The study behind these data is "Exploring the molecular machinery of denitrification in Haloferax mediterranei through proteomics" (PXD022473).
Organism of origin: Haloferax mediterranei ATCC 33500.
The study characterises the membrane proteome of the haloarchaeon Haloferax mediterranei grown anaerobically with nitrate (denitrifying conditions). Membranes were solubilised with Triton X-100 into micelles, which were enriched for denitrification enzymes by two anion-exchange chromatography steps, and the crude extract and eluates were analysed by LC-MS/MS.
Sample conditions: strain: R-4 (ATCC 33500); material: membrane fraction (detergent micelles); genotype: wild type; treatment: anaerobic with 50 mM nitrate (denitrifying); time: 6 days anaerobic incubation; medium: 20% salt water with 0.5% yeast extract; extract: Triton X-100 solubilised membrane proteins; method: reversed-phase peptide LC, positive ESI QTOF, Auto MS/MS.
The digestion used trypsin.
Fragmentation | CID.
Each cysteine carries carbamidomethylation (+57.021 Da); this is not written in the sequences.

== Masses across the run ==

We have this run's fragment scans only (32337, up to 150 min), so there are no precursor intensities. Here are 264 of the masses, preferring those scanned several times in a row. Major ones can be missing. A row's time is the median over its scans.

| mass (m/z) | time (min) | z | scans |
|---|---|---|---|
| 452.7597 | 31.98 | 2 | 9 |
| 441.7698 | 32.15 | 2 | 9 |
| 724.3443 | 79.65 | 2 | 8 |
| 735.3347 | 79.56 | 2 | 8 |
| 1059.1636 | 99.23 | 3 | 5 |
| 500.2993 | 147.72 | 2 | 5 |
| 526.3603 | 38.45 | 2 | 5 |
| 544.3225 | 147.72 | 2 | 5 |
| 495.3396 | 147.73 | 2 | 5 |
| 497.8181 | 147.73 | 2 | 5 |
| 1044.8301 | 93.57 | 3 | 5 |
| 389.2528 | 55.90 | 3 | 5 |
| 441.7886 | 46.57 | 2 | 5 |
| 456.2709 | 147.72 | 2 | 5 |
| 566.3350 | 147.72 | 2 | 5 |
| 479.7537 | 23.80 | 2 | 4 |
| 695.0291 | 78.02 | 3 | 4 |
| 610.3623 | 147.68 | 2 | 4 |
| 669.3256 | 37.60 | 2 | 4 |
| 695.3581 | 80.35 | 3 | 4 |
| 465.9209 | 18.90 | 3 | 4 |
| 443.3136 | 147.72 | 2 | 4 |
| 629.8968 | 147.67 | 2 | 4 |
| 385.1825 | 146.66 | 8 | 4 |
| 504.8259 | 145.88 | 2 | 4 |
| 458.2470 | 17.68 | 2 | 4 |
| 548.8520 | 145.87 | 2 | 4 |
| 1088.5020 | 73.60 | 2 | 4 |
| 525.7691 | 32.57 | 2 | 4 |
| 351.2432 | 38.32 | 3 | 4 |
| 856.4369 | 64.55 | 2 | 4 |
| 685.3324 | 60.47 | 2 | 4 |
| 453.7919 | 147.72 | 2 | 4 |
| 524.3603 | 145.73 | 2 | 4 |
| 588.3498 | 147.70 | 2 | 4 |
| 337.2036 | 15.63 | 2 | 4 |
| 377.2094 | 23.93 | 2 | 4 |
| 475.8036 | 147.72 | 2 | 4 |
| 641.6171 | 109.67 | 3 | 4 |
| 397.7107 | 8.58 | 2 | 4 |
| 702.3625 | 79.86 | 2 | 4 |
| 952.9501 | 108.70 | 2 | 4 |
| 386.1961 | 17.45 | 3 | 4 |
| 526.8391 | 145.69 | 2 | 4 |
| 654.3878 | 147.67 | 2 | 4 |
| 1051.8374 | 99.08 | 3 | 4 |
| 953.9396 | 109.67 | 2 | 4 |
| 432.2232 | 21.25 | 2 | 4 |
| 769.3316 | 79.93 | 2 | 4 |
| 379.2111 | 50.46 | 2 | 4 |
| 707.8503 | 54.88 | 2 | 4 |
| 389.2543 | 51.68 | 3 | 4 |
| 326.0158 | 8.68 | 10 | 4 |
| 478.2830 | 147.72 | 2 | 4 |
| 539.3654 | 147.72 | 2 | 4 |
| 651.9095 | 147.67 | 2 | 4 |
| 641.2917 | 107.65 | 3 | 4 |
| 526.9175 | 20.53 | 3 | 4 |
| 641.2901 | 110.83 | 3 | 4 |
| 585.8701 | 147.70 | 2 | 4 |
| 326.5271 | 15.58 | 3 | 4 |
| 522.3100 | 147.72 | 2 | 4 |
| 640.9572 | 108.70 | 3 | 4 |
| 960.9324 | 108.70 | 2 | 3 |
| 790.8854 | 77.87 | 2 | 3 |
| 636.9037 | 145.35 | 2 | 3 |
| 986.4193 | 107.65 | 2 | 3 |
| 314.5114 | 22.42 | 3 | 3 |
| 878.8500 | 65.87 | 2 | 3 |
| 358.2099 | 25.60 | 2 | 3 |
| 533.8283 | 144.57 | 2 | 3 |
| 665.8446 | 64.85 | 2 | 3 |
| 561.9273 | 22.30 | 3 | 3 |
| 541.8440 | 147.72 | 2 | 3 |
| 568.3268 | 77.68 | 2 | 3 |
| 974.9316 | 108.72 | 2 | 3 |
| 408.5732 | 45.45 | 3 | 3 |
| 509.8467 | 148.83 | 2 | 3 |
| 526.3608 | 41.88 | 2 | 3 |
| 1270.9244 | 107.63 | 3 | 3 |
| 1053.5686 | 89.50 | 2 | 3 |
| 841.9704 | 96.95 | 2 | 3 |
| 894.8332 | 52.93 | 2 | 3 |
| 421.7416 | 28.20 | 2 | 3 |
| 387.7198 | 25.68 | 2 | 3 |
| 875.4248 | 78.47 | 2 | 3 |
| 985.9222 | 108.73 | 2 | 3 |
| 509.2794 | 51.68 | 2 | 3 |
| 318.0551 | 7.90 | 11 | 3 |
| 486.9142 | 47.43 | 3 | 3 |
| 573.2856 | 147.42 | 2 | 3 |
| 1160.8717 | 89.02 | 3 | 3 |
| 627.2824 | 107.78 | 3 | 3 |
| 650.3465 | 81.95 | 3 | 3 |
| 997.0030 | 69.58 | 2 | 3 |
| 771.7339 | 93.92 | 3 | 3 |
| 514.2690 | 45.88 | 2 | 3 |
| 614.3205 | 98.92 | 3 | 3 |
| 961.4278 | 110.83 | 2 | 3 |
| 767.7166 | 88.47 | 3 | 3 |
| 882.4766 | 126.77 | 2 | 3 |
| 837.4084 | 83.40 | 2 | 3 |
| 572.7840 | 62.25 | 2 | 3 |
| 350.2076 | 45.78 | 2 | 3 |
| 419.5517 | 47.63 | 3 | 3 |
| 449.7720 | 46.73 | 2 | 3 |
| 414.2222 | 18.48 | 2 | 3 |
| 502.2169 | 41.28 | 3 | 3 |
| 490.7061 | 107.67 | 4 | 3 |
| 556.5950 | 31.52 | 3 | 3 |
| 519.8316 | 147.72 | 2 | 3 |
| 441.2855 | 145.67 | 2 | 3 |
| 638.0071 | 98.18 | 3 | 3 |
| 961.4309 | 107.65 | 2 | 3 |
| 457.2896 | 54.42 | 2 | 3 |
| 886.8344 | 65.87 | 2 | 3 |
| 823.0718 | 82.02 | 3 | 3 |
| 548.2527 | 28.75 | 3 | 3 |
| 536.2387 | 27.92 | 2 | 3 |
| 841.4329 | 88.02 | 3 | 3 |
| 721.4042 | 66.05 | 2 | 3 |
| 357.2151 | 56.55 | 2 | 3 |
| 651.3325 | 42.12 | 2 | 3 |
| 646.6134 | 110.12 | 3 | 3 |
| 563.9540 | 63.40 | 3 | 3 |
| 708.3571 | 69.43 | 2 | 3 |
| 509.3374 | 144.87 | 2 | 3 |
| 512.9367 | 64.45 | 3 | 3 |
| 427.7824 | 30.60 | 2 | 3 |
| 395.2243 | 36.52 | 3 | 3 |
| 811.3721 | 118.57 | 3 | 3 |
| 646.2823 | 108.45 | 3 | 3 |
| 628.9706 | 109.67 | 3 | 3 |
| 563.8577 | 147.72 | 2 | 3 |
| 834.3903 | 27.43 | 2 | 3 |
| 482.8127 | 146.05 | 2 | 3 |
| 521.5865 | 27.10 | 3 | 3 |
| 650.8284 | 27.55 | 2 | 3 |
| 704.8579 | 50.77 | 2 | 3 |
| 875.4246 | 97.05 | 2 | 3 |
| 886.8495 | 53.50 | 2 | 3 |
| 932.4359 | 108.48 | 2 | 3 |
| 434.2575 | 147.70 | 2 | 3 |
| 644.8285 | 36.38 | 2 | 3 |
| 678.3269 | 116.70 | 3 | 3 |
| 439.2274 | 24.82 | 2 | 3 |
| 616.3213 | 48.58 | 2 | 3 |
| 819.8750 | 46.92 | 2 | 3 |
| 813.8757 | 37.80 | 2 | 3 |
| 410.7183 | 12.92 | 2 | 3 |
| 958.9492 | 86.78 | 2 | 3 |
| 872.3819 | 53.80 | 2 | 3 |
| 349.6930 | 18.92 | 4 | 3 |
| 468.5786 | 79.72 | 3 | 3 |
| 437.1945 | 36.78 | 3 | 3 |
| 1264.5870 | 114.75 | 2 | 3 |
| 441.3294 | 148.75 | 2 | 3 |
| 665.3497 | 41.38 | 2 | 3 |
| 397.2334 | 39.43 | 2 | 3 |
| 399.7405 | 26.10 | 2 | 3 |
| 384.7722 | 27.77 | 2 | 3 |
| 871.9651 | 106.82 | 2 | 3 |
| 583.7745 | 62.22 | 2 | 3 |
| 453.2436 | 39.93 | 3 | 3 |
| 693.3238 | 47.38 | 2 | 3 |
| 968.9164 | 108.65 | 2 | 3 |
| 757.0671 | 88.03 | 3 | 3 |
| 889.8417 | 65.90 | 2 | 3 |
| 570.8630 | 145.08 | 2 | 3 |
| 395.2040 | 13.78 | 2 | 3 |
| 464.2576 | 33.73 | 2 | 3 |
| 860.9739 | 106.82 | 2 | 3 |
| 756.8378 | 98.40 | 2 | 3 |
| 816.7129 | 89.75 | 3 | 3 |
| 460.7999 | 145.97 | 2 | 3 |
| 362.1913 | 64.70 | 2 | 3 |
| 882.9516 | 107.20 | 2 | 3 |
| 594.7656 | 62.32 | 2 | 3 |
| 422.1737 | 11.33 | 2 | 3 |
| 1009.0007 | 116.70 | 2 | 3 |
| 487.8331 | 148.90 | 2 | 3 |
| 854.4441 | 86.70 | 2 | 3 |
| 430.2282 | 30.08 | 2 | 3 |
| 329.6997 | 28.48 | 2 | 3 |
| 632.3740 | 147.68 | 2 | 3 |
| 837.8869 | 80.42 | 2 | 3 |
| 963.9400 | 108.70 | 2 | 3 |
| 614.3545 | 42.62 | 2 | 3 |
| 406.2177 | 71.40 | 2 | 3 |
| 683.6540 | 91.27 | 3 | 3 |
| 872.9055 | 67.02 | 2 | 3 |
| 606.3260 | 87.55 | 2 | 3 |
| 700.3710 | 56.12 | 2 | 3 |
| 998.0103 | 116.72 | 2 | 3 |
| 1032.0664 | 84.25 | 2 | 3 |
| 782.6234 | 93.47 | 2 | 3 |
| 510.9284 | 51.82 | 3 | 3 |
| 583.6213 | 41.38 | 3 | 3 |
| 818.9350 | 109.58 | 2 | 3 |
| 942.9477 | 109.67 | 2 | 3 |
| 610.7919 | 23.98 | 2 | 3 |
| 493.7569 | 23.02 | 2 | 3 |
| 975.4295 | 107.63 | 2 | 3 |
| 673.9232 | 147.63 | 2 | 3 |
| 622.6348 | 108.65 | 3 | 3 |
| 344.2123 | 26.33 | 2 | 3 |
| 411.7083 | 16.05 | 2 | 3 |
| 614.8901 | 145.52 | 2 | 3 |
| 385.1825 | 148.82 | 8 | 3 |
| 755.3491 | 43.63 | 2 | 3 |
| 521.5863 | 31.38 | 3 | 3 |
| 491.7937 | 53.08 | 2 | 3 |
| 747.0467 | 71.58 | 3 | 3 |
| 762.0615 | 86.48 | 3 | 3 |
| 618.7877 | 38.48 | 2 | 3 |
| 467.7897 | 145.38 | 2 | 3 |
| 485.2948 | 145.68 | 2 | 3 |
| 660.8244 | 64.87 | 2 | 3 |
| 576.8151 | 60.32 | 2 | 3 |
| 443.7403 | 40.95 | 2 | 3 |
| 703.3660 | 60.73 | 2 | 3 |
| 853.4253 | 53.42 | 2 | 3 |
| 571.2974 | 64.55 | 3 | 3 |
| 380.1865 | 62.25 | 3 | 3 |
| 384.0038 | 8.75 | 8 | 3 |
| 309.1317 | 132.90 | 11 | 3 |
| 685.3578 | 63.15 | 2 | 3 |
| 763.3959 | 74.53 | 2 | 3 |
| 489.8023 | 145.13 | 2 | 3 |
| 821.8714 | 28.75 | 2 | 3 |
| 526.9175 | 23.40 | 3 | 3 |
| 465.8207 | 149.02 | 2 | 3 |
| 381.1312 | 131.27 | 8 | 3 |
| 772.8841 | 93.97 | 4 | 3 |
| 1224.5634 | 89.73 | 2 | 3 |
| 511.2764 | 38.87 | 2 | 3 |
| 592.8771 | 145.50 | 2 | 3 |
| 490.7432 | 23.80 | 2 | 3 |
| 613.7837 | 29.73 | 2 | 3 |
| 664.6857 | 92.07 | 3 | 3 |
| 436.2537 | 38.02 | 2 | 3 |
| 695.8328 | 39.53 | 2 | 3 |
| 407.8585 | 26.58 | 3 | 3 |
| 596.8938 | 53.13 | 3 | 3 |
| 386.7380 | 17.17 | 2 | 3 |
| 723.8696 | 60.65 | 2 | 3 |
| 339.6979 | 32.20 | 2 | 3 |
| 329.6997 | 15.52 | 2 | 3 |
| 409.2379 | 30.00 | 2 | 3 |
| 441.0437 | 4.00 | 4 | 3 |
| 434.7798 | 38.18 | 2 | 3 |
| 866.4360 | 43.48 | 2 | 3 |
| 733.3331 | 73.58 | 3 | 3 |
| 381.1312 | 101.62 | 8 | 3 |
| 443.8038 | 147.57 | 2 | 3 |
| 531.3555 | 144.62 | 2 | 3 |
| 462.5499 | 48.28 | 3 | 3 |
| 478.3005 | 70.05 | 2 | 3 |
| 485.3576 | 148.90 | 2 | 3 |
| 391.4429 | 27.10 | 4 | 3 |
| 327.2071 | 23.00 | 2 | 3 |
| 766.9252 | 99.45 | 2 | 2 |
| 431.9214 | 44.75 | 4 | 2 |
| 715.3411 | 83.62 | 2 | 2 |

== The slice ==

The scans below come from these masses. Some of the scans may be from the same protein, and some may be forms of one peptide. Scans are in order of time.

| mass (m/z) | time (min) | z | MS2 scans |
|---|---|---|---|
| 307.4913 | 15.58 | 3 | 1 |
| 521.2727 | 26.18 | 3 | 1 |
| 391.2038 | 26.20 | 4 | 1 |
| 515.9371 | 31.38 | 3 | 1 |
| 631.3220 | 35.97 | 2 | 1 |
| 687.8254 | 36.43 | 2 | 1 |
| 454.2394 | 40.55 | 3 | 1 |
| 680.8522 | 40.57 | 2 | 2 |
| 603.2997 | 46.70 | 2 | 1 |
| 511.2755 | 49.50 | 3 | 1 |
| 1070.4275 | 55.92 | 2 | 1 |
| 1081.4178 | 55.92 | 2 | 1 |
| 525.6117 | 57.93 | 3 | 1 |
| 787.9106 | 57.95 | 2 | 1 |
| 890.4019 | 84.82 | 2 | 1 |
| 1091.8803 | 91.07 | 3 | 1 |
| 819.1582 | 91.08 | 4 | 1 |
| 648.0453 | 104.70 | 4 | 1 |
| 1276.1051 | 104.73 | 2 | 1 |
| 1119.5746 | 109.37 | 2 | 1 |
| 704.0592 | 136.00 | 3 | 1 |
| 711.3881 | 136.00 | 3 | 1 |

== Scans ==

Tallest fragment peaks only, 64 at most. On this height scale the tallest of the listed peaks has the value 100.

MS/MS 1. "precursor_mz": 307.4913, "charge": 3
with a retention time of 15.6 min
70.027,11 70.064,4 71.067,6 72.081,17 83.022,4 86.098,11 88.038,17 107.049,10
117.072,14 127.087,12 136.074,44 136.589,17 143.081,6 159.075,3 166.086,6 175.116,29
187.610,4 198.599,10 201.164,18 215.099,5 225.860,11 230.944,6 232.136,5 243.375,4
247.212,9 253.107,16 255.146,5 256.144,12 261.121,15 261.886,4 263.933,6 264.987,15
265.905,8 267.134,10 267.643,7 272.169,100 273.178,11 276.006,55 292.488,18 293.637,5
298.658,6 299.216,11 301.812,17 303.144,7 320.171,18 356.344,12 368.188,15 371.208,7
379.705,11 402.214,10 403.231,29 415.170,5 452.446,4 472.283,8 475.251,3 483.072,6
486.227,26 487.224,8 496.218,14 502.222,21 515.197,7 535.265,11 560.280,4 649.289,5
Candidate: YRVDDPR
Reliability: fairly confident
Protein: Dihydroorotate dehydrogenase (quinone) (pyrD, I3R8P0)
Identified fragments: 175.116 is y1 | 272.169 is y2 | 136.589 is y2 2+ | 502.222 is y4 | 320.171 is b2 | 649.289 is b5 | 255.146 is y2-NH3 | 303.144 is b2-NH3 | 402.214 is b3-NH3 | 301.812 is prec-NH3 3+ | 486.227 is internal-RVDD | 70.064 is imm. P | 72.081 is imm. V | 88.038 is imm. D | 136.074 is imm. Y

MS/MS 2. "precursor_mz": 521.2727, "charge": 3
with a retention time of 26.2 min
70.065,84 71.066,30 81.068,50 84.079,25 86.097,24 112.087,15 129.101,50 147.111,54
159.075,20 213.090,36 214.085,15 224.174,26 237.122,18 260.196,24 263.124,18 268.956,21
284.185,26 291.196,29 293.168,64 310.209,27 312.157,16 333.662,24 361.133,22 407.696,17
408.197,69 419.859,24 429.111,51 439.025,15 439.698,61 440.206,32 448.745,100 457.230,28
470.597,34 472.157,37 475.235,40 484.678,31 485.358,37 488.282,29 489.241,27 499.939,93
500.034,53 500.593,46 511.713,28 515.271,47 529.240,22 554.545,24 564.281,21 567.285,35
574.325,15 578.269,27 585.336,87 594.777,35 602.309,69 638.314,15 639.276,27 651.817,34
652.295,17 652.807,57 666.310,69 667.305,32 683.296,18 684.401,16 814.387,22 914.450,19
Candidate: AGRPM[Oxidation]HPDVPGGNLK
Reliability: fairly confident
Protein: Small ribosomal subunit protein eS6 (rps6E, I3R5R7)
Identified fragments: 147.111 is y1 | 260.196 is y2 | 488.282 is y5 | 585.336 is y6 | 293.168 is y6 2+ | 684.401 is y7 | 448.745 is y9 2+ | 666.310 is b6 | 333.662 is b6 2+ | 439.698 is b8 2+ | 489.241 is b9 2+ | 594.777 is b12 2+ | 129.101 is y1-H2O | 602.309 is b6-CH4SO | 529.240 is b10-NH3 2+ | 638.314 is a6 | 515.271 is prec-H2O 3+ | 312.157 is internal-PDV | 70.065 is imm. P | 84.079 is imm. K-NH3 | 86.097 is imm. L/I | 112.087 is imm. R-NH3

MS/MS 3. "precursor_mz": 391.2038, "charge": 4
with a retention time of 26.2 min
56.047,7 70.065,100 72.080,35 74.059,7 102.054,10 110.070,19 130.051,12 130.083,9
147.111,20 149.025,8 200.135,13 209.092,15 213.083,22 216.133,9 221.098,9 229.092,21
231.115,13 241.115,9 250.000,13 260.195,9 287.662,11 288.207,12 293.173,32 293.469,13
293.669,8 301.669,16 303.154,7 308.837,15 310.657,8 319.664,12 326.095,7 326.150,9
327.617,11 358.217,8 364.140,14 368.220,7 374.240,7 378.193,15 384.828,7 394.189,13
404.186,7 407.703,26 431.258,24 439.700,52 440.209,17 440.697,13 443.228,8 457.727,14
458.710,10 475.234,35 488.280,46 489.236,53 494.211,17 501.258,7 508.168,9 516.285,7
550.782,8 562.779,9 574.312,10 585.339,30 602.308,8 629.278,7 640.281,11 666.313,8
Same neutral mass as scan 2, in a different charge state and at about the same time. Recurring here: scan 2's b6, b8 2+, b9 2+, y1, y2, y5, y6 and y6 2+.
Candidate: AGRPM[Oxidation]HPDVPGGNLK
Reliability: confident
Protein: Small ribosomal subunit protein eS6 (rps6E, I3R5R7)
Identified fragments: 147.111 is y1 | 74.059 is y1 2+ | 260.195 is y2 | 374.240 is y3 | 431.258 is y4 | 216.133 is y4 2+ | 488.280 is y5 | 585.339 is y6 | 293.173 is y6 2+ | 666.313 is b6 | 439.700 is b8 2+ | 293.469 is b8 3+ | 489.236 is b9 2+ | 229.092 is internal-GGN | 70.065 is imm. P | 72.080 is imm. V | 110.070 is imm. H

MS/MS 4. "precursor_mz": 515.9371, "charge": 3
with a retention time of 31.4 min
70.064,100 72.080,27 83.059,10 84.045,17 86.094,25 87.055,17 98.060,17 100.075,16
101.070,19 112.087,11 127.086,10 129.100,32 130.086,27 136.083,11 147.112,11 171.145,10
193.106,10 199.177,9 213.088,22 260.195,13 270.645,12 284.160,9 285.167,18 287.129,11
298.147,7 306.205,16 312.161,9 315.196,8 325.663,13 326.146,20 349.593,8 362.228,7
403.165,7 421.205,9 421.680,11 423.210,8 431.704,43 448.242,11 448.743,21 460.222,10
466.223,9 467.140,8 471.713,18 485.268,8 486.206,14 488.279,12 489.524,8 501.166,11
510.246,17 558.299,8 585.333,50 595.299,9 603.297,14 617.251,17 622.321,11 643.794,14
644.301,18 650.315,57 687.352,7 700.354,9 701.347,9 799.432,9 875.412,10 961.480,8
Against scan 3, this peptide measures about 16.00 Da lighter. Recurring here: that scan's y1, y2, y5 and y6. Moved by the same mass, divided by the ion's charge: scan 3's b6 to 650.315, b8 2+ to 431.704.
Candidate: AGRPMHPDVPGGNLK
Reliability: confident
Protein: Small ribosomal subunit protein eS6 (rps6E, I3R5R7)
Identified fragments: 147.112 is y1 | 260.195 is y2 | 488.279 is y5 | 585.333 is y6 | 799.432 is y8 | 448.743 is y9 2+ | 285.167 is b3 | 650.315 is b6 | 325.663 is b6 2+ | 431.704 is b8 2+ | 961.480 is b9 | 643.794 is b13 2+ | 700.354 is b14 2+ | 129.100 is y1-H2O | 130.086 is y1-NH3 | 622.321 is y12-H2O 2+ | 101.070 is a2 | 326.146 is internal-PGGN | 70.064 is imm. P | 72.080 is imm. V | 86.094 is imm. L/I | 87.055 is imm. N | 112.087 is imm. R-NH3 | 644.301 is b13 2+ M+1

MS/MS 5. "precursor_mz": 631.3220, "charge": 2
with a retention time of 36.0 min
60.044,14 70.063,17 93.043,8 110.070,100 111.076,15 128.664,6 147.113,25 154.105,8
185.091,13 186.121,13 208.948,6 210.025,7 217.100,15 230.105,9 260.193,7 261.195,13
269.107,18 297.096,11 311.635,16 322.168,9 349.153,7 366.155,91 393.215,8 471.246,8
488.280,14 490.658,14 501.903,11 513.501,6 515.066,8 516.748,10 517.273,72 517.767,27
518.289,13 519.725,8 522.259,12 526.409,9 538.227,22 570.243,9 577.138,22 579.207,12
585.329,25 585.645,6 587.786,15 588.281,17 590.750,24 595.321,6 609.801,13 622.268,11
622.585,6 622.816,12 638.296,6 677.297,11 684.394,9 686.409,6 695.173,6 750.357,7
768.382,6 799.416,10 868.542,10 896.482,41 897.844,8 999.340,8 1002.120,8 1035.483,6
Compared with scan 4, the neutral mass is about 284.16 Da lighter. Shared peaks include scan 4's y1, y2, y5, y6 and y8. Shifted by that mass: scan 4's b6 to 366.155 (b3 here).
Candidate: PMHPDVPGGNLK
Reliability: confident
Protein: Small ribosomal subunit protein eS6 (rps6E, I3R5R7)
Identified fragments: 147.113 is y1 | 260.193 is y2 | 488.280 is y5 | 585.329 is y6 | 684.394 is y7 | 799.416 is y8 | 896.482 is y9 | 517.273 is y10 2+ | 366.155 is b3 | 677.297 is b6 | 471.246 is y5-NH3 | 622.816 is prec-NH3 2+ | 70.063 is imm. P | 110.070 is imm. H

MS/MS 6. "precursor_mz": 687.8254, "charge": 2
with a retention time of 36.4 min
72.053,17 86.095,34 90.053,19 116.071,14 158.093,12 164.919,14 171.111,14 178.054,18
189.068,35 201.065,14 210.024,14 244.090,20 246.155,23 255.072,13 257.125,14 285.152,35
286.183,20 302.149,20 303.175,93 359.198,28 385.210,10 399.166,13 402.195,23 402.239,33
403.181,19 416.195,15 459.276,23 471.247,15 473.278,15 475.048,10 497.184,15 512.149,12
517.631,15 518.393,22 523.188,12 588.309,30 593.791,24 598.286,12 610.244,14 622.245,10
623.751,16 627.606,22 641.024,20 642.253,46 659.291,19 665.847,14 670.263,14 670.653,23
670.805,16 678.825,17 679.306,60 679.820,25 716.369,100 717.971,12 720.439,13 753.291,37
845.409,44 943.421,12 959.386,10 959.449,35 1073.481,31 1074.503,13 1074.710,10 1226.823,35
Candidate: MGLNNEGADAVGAR
Reliability: confident
Protein: Dihydroorotate dehydrogenase (quinone) (pyrD, I3R8P0)
Identified fragments: 246.155 is y2 | 303.175 is y3 | 402.239 is y4 | 473.278 is y5 | 588.309 is y6 | 716.369 is y8 | 845.409 is y9 | 959.449 is y10 | 1073.481 is y11 | 593.791 is y12 2+ | 189.068 is b2 | 302.149 is b3 | 416.195 is b4 | 659.291 is b6 | 158.093 is y1-NH3 | 399.166 is b4-NH3 | 642.253 is b6-NH3 | 678.825 is prec-H2O 2+ | 679.306 is prec-NH3 2+ | 171.111 is internal-GL | 244.090 is internal-NE | 285.152 is internal-GLN | 86.095 is imm. L/I

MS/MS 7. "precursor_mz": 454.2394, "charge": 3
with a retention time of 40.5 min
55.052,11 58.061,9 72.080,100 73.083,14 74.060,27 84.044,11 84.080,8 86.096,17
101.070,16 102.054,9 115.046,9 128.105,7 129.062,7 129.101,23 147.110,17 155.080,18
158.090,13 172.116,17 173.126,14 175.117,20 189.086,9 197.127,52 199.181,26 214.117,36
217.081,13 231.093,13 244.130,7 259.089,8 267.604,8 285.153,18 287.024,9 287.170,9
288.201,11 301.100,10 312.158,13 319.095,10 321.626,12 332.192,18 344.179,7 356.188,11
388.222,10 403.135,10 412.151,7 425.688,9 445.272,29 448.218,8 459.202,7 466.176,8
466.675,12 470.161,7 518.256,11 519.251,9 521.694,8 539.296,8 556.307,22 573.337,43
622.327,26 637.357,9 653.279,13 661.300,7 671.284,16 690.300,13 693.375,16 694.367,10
Candidate: EISEETVQINAK
Reliability: fairly confident
Protein: Small ribosomal subunit protein eS6 (rps6E, I3R5R7)
Identified fragments: 147.110 is y1 | 74.060 is y1 2+ | 332.192 is y3 | 445.272 is y4 | 573.337 is y5 | 287.170 is y5 2+ | 459.202 is b4 | 129.101 is y1-H2O | 556.307 is y5-NH3 | 312.158 is b3-H2O | 671.284 is b6-H2O | 102.054 is a1 | 356.188 is internal-QIN | 72.080 is imm. V | 84.044 is imm. E-H2O | 84.080 is imm. K-NH3 | 86.096 is imm. L/I | 101.070 is imm. Q | 73.083 is imm. V M+1

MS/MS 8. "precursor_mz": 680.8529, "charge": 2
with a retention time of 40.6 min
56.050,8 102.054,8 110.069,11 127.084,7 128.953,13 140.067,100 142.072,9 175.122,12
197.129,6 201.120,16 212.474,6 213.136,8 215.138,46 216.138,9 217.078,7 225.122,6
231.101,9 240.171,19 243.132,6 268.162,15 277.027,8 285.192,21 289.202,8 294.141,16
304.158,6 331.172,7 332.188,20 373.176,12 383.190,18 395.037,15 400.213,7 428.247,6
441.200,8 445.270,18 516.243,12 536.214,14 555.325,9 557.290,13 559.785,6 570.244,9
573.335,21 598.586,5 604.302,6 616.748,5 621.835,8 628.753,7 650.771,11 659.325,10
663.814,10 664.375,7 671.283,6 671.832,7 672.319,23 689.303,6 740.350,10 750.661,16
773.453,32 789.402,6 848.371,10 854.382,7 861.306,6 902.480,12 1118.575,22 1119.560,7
The same neutral mass as scan 7, in a different charge state and at about the same time. Recurring here: that scan's y3, y4 and y5.
Candidate: EISEETVQINAK
Reliability: confident
Protein: Small ribosomal subunit protein eS6 (rps6E, I3R5R7)
Identified fragments: 332.188 is y3 | 445.270 is y4 | 573.335 is y5 | 773.453 is y7 | 902.480 is y8 | 1118.575 is y10 | 559.785 is y10 2+ | 243.132 is b2 | 689.303 is b6 | 201.120 is y2-NH3 | 428.247 is y4-NH3 | 225.122 is b2-H2O | 441.200 is b4-H2O | 570.244 is b5-H2O | 671.283 is b6-H2O | 102.054 is a1 | 215.138 is a2 | 671.832 is prec-H2O 2+

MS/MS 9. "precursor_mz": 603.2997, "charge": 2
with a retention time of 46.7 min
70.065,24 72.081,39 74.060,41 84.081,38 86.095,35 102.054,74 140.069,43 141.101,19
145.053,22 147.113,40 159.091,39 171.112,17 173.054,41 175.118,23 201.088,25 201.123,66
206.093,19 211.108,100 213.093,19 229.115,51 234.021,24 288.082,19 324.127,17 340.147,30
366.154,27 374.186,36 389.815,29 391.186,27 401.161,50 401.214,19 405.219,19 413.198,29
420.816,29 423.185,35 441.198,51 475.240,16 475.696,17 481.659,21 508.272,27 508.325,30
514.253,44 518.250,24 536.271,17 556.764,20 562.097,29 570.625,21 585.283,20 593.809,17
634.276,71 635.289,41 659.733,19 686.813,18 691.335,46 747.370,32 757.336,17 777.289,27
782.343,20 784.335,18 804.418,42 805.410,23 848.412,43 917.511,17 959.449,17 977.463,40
Candidate: not identified

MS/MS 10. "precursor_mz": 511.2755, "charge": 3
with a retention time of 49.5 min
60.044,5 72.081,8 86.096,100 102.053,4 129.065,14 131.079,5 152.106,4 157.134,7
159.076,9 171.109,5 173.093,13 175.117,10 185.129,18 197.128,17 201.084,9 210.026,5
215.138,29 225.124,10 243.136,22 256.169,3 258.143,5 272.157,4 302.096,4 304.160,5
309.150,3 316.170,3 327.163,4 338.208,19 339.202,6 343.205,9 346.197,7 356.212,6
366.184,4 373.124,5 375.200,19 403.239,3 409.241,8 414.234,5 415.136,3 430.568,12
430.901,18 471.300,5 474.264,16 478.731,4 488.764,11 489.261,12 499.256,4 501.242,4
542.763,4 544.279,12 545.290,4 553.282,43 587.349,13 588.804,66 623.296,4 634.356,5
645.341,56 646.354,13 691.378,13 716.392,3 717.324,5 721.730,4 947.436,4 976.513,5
Candidate: EILAEDGIGYKPAR
Reliability: confident
Protein: Small ribosomal subunit protein eS6 (rps6E, I3R5R7)
Identified fragments: 175.117 is y1 | 343.205 is y3 | 471.300 is y4 | 634.356 is y5 | 691.378 is y6 | 346.197 is y6 2+ | 976.513 is y9 | 488.764 is y9 2+ | 553.282 is y10 2+ | 588.804 is y11 2+ | 645.341 is y12 2+ | 243.136 is b2 | 356.212 is b3 | 544.279 is y10-H2O 2+ | 225.124 is b2-H2O | 338.208 is b3-H2O | 409.241 is b4-H2O | 102.053 is a1 | 215.138 is a2 | 173.093 is internal-AE-CO | 185.129 is internal-LA | 201.084 is internal-AE | 302.096 is internal-EDG | 86.096 is imm. L/I | 489.261 is y9 2+ M+1
Likely co-fragmented peptide: SALAATTDSELVAER (3+, m/z 511.94): 159.076 is b2 | 272.157 is b3 | 304.160 is y2 | 414.234 is b5 | 474.264 is y4 | 587.349 is y5 | 716.392 is y6

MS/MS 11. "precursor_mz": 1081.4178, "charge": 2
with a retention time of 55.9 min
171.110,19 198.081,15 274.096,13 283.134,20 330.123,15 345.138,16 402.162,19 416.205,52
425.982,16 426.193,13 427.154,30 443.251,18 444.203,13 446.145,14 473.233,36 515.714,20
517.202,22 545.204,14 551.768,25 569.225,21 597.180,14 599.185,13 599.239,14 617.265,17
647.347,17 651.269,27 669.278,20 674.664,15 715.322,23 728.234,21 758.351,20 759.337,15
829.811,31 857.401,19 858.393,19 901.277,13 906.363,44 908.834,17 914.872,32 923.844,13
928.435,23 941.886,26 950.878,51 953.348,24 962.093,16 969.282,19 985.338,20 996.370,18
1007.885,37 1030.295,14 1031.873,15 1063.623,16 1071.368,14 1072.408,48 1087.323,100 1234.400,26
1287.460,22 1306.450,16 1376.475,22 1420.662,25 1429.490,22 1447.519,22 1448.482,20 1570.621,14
Candidate: VASGEGDVAAAFGEGDDEEADE + a sodium ion in place of a proton (+21.982 Da) (site open)
Reliability: tentative
Protein: Small ribosomal subunit protein eS6 (rps6E, I3R5R7), if the peptide is right
Identified fragments: 901.277 is y8 | 1030.295 is y9 | 1087.323 is y10 | 1234.400 is y11 | 1376.475 is y13 | 1447.519 is y14 | 171.110 is b2 | 444.203 is b5 | 715.322 is b8 | 857.401 is b10 | 928.435 is b11 | 1570.621 is b17 | 1429.490 is y14-H2O | 426.193 is b5-H2O | 1072.408 is prec-H2O 2+ | 345.138 is internal-ASGE

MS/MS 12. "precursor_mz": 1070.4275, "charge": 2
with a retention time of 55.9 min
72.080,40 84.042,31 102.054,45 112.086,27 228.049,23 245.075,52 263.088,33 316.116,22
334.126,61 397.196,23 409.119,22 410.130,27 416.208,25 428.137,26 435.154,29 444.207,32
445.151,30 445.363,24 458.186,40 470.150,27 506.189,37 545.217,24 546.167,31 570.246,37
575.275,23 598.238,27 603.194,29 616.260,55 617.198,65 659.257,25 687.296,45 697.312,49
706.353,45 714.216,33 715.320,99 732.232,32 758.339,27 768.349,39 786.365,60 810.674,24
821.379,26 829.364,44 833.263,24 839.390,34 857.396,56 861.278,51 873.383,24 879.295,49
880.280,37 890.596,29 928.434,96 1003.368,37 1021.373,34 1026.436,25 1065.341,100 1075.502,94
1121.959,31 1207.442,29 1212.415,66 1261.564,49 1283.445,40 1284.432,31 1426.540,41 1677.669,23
Candidate: VASGEGDVAAAFGEGDDEEADE
Reliability: confident
Protein: Small ribosomal subunit protein eS6 (rps6E, I3R5R7)
Identified fragments: 263.088 is y2 | 334.126 is y3 | 879.295 is y8 | 1065.341 is y10 | 1212.415 is y11 | 1283.445 is y12 | 444.207 is b5 | 616.260 is b7 | 715.320 is b8 | 786.365 is b9 | 857.396 is b10 | 928.434 is b11 | 1075.502 is b12 | 1261.564 is b14 | 1677.669 is b18 | 245.075 is y2-H2O | 316.116 is y3-H2O | 445.151 is y4-H2O | 861.278 is y8-H2O | 598.238 is b7-H2O | 697.312 is b8-H2O | 768.349 is b9-H2O | 839.390 is b10-H2O | 72.080 is imm. V | 102.054 is imm. E

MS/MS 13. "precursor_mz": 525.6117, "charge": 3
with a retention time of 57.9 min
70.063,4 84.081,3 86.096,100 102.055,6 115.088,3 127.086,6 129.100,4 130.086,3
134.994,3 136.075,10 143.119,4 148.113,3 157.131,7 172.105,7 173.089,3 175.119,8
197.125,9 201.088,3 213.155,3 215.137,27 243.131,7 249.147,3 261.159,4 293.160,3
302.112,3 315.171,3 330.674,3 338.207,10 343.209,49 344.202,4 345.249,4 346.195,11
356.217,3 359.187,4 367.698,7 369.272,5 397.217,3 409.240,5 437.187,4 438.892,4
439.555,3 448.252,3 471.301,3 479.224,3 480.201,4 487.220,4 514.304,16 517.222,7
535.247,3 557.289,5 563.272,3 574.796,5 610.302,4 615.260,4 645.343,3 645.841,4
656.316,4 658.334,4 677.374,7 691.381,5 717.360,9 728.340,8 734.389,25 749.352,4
Against scan 10, this peptide measures about 43.01 Da heavier. Recurring here: that scan's b2, b3, y1 and y3. Moved by the same mass, divided by the ion's charge: scan 10's y4 to 514.304, y5 to 677.374, y6 to 734.389, y6 2+ to 367.698, y10 2+ to 574.796.
Candidate: EILAEDGIGYK[Carbamyl]PAR
Reliability: fairly confident
Protein: Small ribosomal subunit protein eS6 (rps6E, I3R5R7)
Identified fragments: 175.119 is y1 | 343.209 is y3 | 172.105 is y3 2+ | 514.304 is y4 | 677.374 is y5 | 734.389 is y6 | 367.698 is y6 2+ | 574.796 is y10 2+ | 610.302 is y11 2+ | 243.131 is b2 | 356.217 is b3 | 728.340 is b7 | 249.147 is y4-NH3 2+ | 330.674 is y5-NH3 2+ | 717.360 is y6-NH3 | 359.187 is y6-NH3 2+ | 658.334 is y12-NH3 2+ | 338.207 is b3-H2O | 409.240 is b4-H2O | 656.316 is b12-H2O 2+ | 102.055 is a1 | 215.137 is a2 | 70.063 is imm. P | 86.096 is imm. L/I | 136.075 is imm. Y

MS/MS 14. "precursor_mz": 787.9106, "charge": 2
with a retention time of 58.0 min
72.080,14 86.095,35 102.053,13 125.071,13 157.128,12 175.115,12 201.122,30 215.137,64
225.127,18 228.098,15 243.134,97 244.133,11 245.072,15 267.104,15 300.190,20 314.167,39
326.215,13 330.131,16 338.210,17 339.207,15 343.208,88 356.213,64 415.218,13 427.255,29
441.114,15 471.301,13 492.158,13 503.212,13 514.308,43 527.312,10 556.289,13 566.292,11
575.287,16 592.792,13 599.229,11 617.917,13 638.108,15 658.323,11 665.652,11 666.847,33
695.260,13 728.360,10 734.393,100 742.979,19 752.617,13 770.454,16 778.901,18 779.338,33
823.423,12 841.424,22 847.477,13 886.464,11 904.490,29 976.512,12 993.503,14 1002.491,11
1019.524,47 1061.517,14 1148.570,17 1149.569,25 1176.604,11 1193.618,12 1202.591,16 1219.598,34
Same neutral mass as scan 13, at another charge and at about the same time. Shared peaks include that scan's b2, b3, y3, y4 and y6.
Candidate: EILAEDGIGYK[Carbamyl]PAR
Reliability: fairly confident
Protein: Small ribosomal subunit protein eS6 (rps6E, I3R5R7)
Identified fragments: 343.208 is y3 | 514.308 is y4 | 734.393 is y6 | 847.477 is y7 | 904.490 is y8 | 1019.524 is y9 | 1148.570 is y10 | 1219.598 is y11 | 666.847 is y12 2+ | 243.134 is b2 | 356.213 is b3 | 427.255 is b4 | 556.289 is b5 | 841.424 is b8 | 1061.517 is b10 | 1002.491 is y9-NH3 | 1202.591 is y11-NH3 | 225.127 is b2-H2O | 338.210 is b3-H2O | 823.423 is b8-H2O | 102.053 is a1 | 215.137 is a2 | 778.901 is prec-H2O 2+ | 86.095 is imm. L/I

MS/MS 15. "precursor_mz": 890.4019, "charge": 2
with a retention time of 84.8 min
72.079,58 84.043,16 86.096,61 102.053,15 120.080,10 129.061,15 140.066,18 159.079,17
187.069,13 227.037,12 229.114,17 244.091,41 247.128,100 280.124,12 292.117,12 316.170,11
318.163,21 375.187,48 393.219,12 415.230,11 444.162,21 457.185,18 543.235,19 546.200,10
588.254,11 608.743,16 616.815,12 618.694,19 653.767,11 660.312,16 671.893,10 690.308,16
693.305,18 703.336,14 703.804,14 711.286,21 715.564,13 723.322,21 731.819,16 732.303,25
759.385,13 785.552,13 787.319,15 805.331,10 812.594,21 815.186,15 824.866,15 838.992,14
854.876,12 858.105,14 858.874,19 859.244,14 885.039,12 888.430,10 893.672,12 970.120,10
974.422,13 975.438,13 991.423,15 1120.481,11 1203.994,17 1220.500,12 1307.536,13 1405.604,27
Candidate: LEQDGFDSVEDAVGADL
Reliability: confident
Protein: Dihydroorotate dehydrogenase (quinone) (pyrD, I3R8P0)
Identified fragments: 247.128 is y2 | 318.163 is y3 | 375.187 is y4 | 660.312 is y7 | 888.430 is y9 | 543.235 is b5 | 690.308 is b6 | 805.331 is b7 | 991.423 is b9 | 1120.481 is b10 | 1405.604 is b13 | 229.114 is y2-H2O | 787.319 is b7-H2O | 974.422 is b9-NH3 | 244.091 is internal-GAD | 72.079 is imm. V | 84.043 is imm. E-H2O | 86.096 is imm. L/I | 102.053 is imm. E | 120.080 is imm. F

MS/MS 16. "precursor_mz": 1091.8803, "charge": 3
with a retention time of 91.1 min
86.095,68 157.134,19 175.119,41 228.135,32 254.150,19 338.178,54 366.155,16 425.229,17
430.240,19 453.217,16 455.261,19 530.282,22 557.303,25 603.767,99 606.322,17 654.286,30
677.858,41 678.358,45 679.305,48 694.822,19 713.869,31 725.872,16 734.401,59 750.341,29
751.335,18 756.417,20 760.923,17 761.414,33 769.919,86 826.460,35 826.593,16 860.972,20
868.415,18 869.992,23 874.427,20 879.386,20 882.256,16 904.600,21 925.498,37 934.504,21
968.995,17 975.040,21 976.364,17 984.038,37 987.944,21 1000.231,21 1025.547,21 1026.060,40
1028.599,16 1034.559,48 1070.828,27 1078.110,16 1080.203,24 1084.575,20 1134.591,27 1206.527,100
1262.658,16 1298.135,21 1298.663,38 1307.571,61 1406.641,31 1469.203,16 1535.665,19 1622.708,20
Candidate: LSAGPHPDIPVGVNLALSEVTPTEEAPEDYR
Reliability: confident
Protein: Dihydroorotate dehydrogenase (quinone) (pyrD, I3R8P0)
Identified fragments: 175.119 is y1 | 338.178 is y2 | 453.217 is y3 | 679.305 is y5 | 750.341 is y6 | 879.386 is y7 | 1206.527 is y10 | 603.767 is y10 2+ | 1307.571 is y11 | 654.286 is y11 2+ | 1406.641 is y12 | 1535.665 is y13 | 1622.708 is y14 | 868.415 is y15 2+ | 1084.575 is b11 | 677.858 is b14 2+ | 734.401 is b15 2+ | 769.919 is b16 2+ | 826.460 is b17 2+ | 934.504 is b19 2+ | 984.038 is b20 2+ | 1034.559 is b21 2+ | 1262.658 is b25 2+ | 694.822 is y12-H2O 2+ | 254.150 is b3-H2O | 760.923 is b16-H2O 2+ | 761.414 is b16-NH3 2+ | 860.972 is b18-H2O 2+ | 925.498 is b19-H2O 2+ | 975.040 is b20-H2O 2+ | 1025.547 is b21-H2O 2+ | 228.135 is internal-NL | 86.095 is imm. L/I | 678.358 is b14 2+ M+1

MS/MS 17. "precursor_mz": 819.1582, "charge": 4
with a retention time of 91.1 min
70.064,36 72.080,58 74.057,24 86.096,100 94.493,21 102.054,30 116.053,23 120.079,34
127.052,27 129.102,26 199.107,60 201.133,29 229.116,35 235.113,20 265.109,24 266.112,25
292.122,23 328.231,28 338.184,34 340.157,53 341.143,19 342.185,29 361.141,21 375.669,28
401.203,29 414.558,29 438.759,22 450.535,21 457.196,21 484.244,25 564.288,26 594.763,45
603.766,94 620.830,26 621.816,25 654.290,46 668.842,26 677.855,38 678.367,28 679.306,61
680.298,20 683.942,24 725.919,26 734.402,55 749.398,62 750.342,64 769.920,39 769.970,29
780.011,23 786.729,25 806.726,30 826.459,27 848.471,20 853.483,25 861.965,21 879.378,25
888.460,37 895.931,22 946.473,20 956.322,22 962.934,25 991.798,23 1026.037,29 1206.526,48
The same neutral mass as scan 16, in a different charge state and at about the same time. Recurring here: that scan's b17 2+, y2, y5, y6, y7, y10, y10 2+ and y11 2+.
Candidate: LSAGPHPDIPVGVNLALSEVTPTEEAPEDYR
Reliability: fairly confident
Protein: Dihydroorotate dehydrogenase (quinone) (pyrD, I3R8P0)
Identified fragments: 338.184 is y2 | 679.306 is y5 | 340.157 is y5 2+ | 750.342 is y6 | 375.669 is y6 2+ | 879.378 is y7 | 1206.526 is y10 | 603.766 is y10 2+ | 654.290 is y11 2+ | 888.460 is b9 | 620.830 is b13 2+ | 677.855 is b14 2+ | 734.402 is b15 2+ | 769.920 is b16 2+ | 826.459 is b17 2+ | 594.763 is y10-H2O 2+ | 484.244 is b10-H2O 2+ | 668.842 is b14-H2O 2+ | 1026.037 is b21-NH3 2+ | 199.107 is internal-TP | 229.116 is internal-DI | 401.203 is internal-ALSE | 70.064 is imm. P | 72.080 is imm. V | 86.096 is imm. L/I | 102.054 is imm. E

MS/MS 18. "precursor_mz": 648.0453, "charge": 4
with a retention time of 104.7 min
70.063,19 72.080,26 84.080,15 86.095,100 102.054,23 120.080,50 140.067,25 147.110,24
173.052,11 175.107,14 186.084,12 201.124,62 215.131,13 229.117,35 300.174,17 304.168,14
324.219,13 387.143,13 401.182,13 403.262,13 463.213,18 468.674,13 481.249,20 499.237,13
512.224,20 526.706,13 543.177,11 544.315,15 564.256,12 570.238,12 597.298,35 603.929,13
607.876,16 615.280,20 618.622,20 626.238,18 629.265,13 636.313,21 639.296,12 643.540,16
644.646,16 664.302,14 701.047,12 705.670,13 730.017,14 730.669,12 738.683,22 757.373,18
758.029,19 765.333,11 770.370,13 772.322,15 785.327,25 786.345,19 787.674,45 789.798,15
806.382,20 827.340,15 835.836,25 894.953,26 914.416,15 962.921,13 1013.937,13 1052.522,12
Candidate: DLGDEVDGAAVGIDGFTLELTGGSDK plus a potassium ion in place of a proton (+37.956 Da), site not determined
Reliability: tentative
Protein: Small ribosomal subunit protein eS6 (rps6E, I3R5R7), if the peptide is right
Identified fragments: 147.110 is y1 | 463.213 is y5 | 564.256 is y6 | 806.382 is y8 | 229.117 is b2 | 629.265 is b6 | 765.333 is y15-H2O 2+ | 914.416 is y19-H2O 2+ | 201.124 is a2 | 643.540 is prec-H2O 4+ | 72.080 is imm. V | 84.080 is imm. K-NH3 | 86.095 is imm. L/I | 102.054 is imm. E | 120.080 is imm. F

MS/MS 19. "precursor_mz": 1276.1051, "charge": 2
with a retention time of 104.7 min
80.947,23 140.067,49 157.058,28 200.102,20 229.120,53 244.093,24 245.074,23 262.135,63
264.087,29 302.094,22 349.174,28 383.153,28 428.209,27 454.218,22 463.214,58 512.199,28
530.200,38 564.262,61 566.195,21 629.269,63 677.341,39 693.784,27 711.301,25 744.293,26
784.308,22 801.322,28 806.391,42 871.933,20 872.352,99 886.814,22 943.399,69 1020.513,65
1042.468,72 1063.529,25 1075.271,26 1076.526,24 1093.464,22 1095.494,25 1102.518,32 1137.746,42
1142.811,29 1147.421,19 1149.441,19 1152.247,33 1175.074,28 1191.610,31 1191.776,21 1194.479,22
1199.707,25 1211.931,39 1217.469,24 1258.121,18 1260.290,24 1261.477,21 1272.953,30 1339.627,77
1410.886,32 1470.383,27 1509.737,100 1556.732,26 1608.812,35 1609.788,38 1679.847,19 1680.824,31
Candidate: DLGDEVDGAAVGIDGFTLELTGGSDK
Reliability: confident
Protein: Small ribosomal subunit protein eS6 (rps6E, I3R5R7)
Identified fragments: 262.135 is y2 | 349.174 is y3 | 463.214 is y5 | 564.262 is y6 | 677.341 is y7 | 806.391 is y8 | 1020.513 is y10 | 1339.627 is y13 | 1509.737 is y15 | 1608.812 is y16 | 1679.847 is y17 | 229.120 is b2 | 530.200 is b5 | 629.269 is b6 | 744.293 is b7 | 801.322 is b8 | 872.352 is b9 | 943.399 is b10 | 1042.468 is b11 | 383.153 is b4-H2O | 512.199 is b5-H2O | 200.102 is internal-GAA | 244.093 is internal-DGA | 245.074 is internal-DE

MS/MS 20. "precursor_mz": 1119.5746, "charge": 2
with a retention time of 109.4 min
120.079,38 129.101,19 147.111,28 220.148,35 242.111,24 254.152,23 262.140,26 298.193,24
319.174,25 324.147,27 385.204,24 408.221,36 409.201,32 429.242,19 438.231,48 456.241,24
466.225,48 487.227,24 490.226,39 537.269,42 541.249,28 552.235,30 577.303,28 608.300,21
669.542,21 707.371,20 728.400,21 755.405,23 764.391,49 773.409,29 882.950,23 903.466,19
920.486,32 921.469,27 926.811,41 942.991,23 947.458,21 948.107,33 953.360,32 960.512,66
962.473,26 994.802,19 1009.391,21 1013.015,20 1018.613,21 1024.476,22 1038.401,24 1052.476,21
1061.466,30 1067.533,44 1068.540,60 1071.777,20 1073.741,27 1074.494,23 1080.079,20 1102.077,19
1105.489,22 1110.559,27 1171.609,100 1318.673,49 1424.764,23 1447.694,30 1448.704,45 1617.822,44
Candidate: LTTSAFGLEFPNPVGVAAGFDK
Reliability: confident
Protein: Dihydroorotate dehydrogenase (quinone) (pyrD, I3R8P0)
Identified fragments: 147.111 is y1 | 262.140 is y2 | 409.201 is y3 | 466.225 is y4 | 537.269 is y5 | 608.300 is y6 | 707.371 is y7 | 764.391 is y8 | 960.512 is y10 | 1171.609 is y12 | 1318.673 is y13 | 1447.694 is y14 | 1617.822 is y16 | 882.950 is y17 2+ | 920.486 is b9 | 1067.533 is b10 | 129.101 is y1-H2O | 577.303 is y12-H2O 2+ | 385.204 is b4-H2O | 456.241 is b5-H2O | 773.409 is b8-H2O | 1110.559 is prec-H2O 2+ | 408.221 is internal-PNPV | 120.079 is imm. F | 1448.704 is y14 M+1

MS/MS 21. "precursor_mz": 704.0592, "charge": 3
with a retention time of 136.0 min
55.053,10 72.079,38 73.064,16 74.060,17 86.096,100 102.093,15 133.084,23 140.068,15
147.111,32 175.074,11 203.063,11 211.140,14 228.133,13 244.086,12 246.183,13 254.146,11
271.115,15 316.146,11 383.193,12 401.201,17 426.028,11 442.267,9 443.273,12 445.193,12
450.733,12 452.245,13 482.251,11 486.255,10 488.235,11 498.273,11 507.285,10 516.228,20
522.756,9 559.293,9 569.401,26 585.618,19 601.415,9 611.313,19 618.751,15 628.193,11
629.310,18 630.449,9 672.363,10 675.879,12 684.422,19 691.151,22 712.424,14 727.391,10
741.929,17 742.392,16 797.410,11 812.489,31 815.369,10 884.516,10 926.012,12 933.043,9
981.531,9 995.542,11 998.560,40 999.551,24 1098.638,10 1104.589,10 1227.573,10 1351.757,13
Candidate: DSLEAILGTLVDAGADPLLVK
Reliability: confident
Protein: Dihydroorotate dehydrogenase (quinone) (pyrD, I3R8P0)
Identified fragments: 147.111 is y1 | 74.060 is y1 2+ | 246.183 is y2 | 569.401 is y5 | 684.422 is y6 | 812.489 is y8 | 442.267 is y9 2+ | 998.560 is y10 | 203.063 is b2 | 316.146 is b3 | 445.193 is b4 | 516.228 is b5 | 629.310 is b6 | 742.392 is b7 | 981.531 is y10-NH3 | 1351.757 is y14-NH3 | 675.879 is y14-H2O 2+ | 611.313 is b6-H2O | 995.542 is b10-H2O | 175.074 is a2 | 488.235 is a5 | 401.201 is internal-SLEA | 72.079 is imm. V | 86.096 is imm. L/I

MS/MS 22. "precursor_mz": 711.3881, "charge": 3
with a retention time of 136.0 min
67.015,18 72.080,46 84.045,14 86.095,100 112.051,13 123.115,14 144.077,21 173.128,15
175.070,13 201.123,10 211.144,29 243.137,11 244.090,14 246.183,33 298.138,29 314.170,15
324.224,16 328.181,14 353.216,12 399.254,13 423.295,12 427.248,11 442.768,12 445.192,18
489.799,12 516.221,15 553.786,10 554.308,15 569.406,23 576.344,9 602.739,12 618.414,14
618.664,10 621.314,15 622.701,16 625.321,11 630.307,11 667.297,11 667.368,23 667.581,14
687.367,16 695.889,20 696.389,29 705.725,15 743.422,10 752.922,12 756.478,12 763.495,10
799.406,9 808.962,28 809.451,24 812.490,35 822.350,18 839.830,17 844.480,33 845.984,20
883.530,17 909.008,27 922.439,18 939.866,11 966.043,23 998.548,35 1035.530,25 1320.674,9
Candidate: no confident match

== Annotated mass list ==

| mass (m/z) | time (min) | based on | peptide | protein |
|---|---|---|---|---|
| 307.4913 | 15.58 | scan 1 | YRVDDPR | pyrD |
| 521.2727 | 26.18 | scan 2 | AGRPM[Oxidation]HPDVPGGNLK | rps6E |
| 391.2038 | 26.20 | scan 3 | AGRPM[Oxidation]HPDVPGGNLK | rps6E |
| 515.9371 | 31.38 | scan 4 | AGRPMHPDVPGGNLK | rps6E |
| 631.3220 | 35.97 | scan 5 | PMHPDVPGGNLK | rps6E |
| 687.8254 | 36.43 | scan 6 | MGLNNEGADAVGAR | pyrD |
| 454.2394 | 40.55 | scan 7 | EISEETVQINAK | rps6E |
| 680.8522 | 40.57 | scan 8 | EISEETVQINAK | rps6E |
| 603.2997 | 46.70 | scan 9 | not assigned | - |
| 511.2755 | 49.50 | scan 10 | EILAEDGIGYKPAR | rps6E |
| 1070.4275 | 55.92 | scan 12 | VASGEGDVAAAFGEGDDEEADE | rps6E |
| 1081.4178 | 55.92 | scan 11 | VASGEGDVAAAFGEGDDEEADE and a sodium ion in place of a proton (+21.982 Da), position not fixed by the fragments (only a guess) | rps6E, if the peptide is right |
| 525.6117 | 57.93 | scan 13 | EILAEDGIGYK[Carbamyl]PAR | rps6E |
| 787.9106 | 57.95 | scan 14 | EILAEDGIGYK[Carbamyl]PAR | rps6E |
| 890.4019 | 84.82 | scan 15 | LEQDGFDSVEDAVGADL | pyrD |
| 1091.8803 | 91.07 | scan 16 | LSAGPHPDIPVGVNLALSEVTPTEEAPEDYR | pyrD |
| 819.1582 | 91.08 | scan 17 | LSAGPHPDIPVGVNLALSEVTPTEEAPEDYR | pyrD |
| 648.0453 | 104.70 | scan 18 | DLGDEVDGAAVGIDGFTLELTGGSDK with a potassium ion in place of a proton (+37.956 Da) (unlocalised) (only a guess) | rps6E, if the peptide is right |
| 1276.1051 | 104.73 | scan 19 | DLGDEVDGAAVGIDGFTLELTGGSDK | rps6E |
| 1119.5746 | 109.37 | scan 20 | LTTSAFGLEFPNPVGVAAGFDK | pyrD |
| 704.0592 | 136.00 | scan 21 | DSLEAILGTLVDAGADPLLVK | pyrD |
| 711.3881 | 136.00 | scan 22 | not assigned | - |

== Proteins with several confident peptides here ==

- Scans 1, 6, 15, 16, 17, 20 and 21: 6 peptides of Dihydroorotate dehydrogenase (quinone) (pyrD, I3R8P0). These scans cover residues 49-77, 124-168, 200-220 and 341-357 of its 357 residues.
- Scans 2, 3, 4, 5, 7, 8, 10, 12, 13, 14 and 19: 6 peptides of Small ribosomal subunit protein eS6 (rps6E, I3R5R7). These scans cover residues 33-87 and 100-133 of its 133 residues. Scans 11 and 18 may belong here too.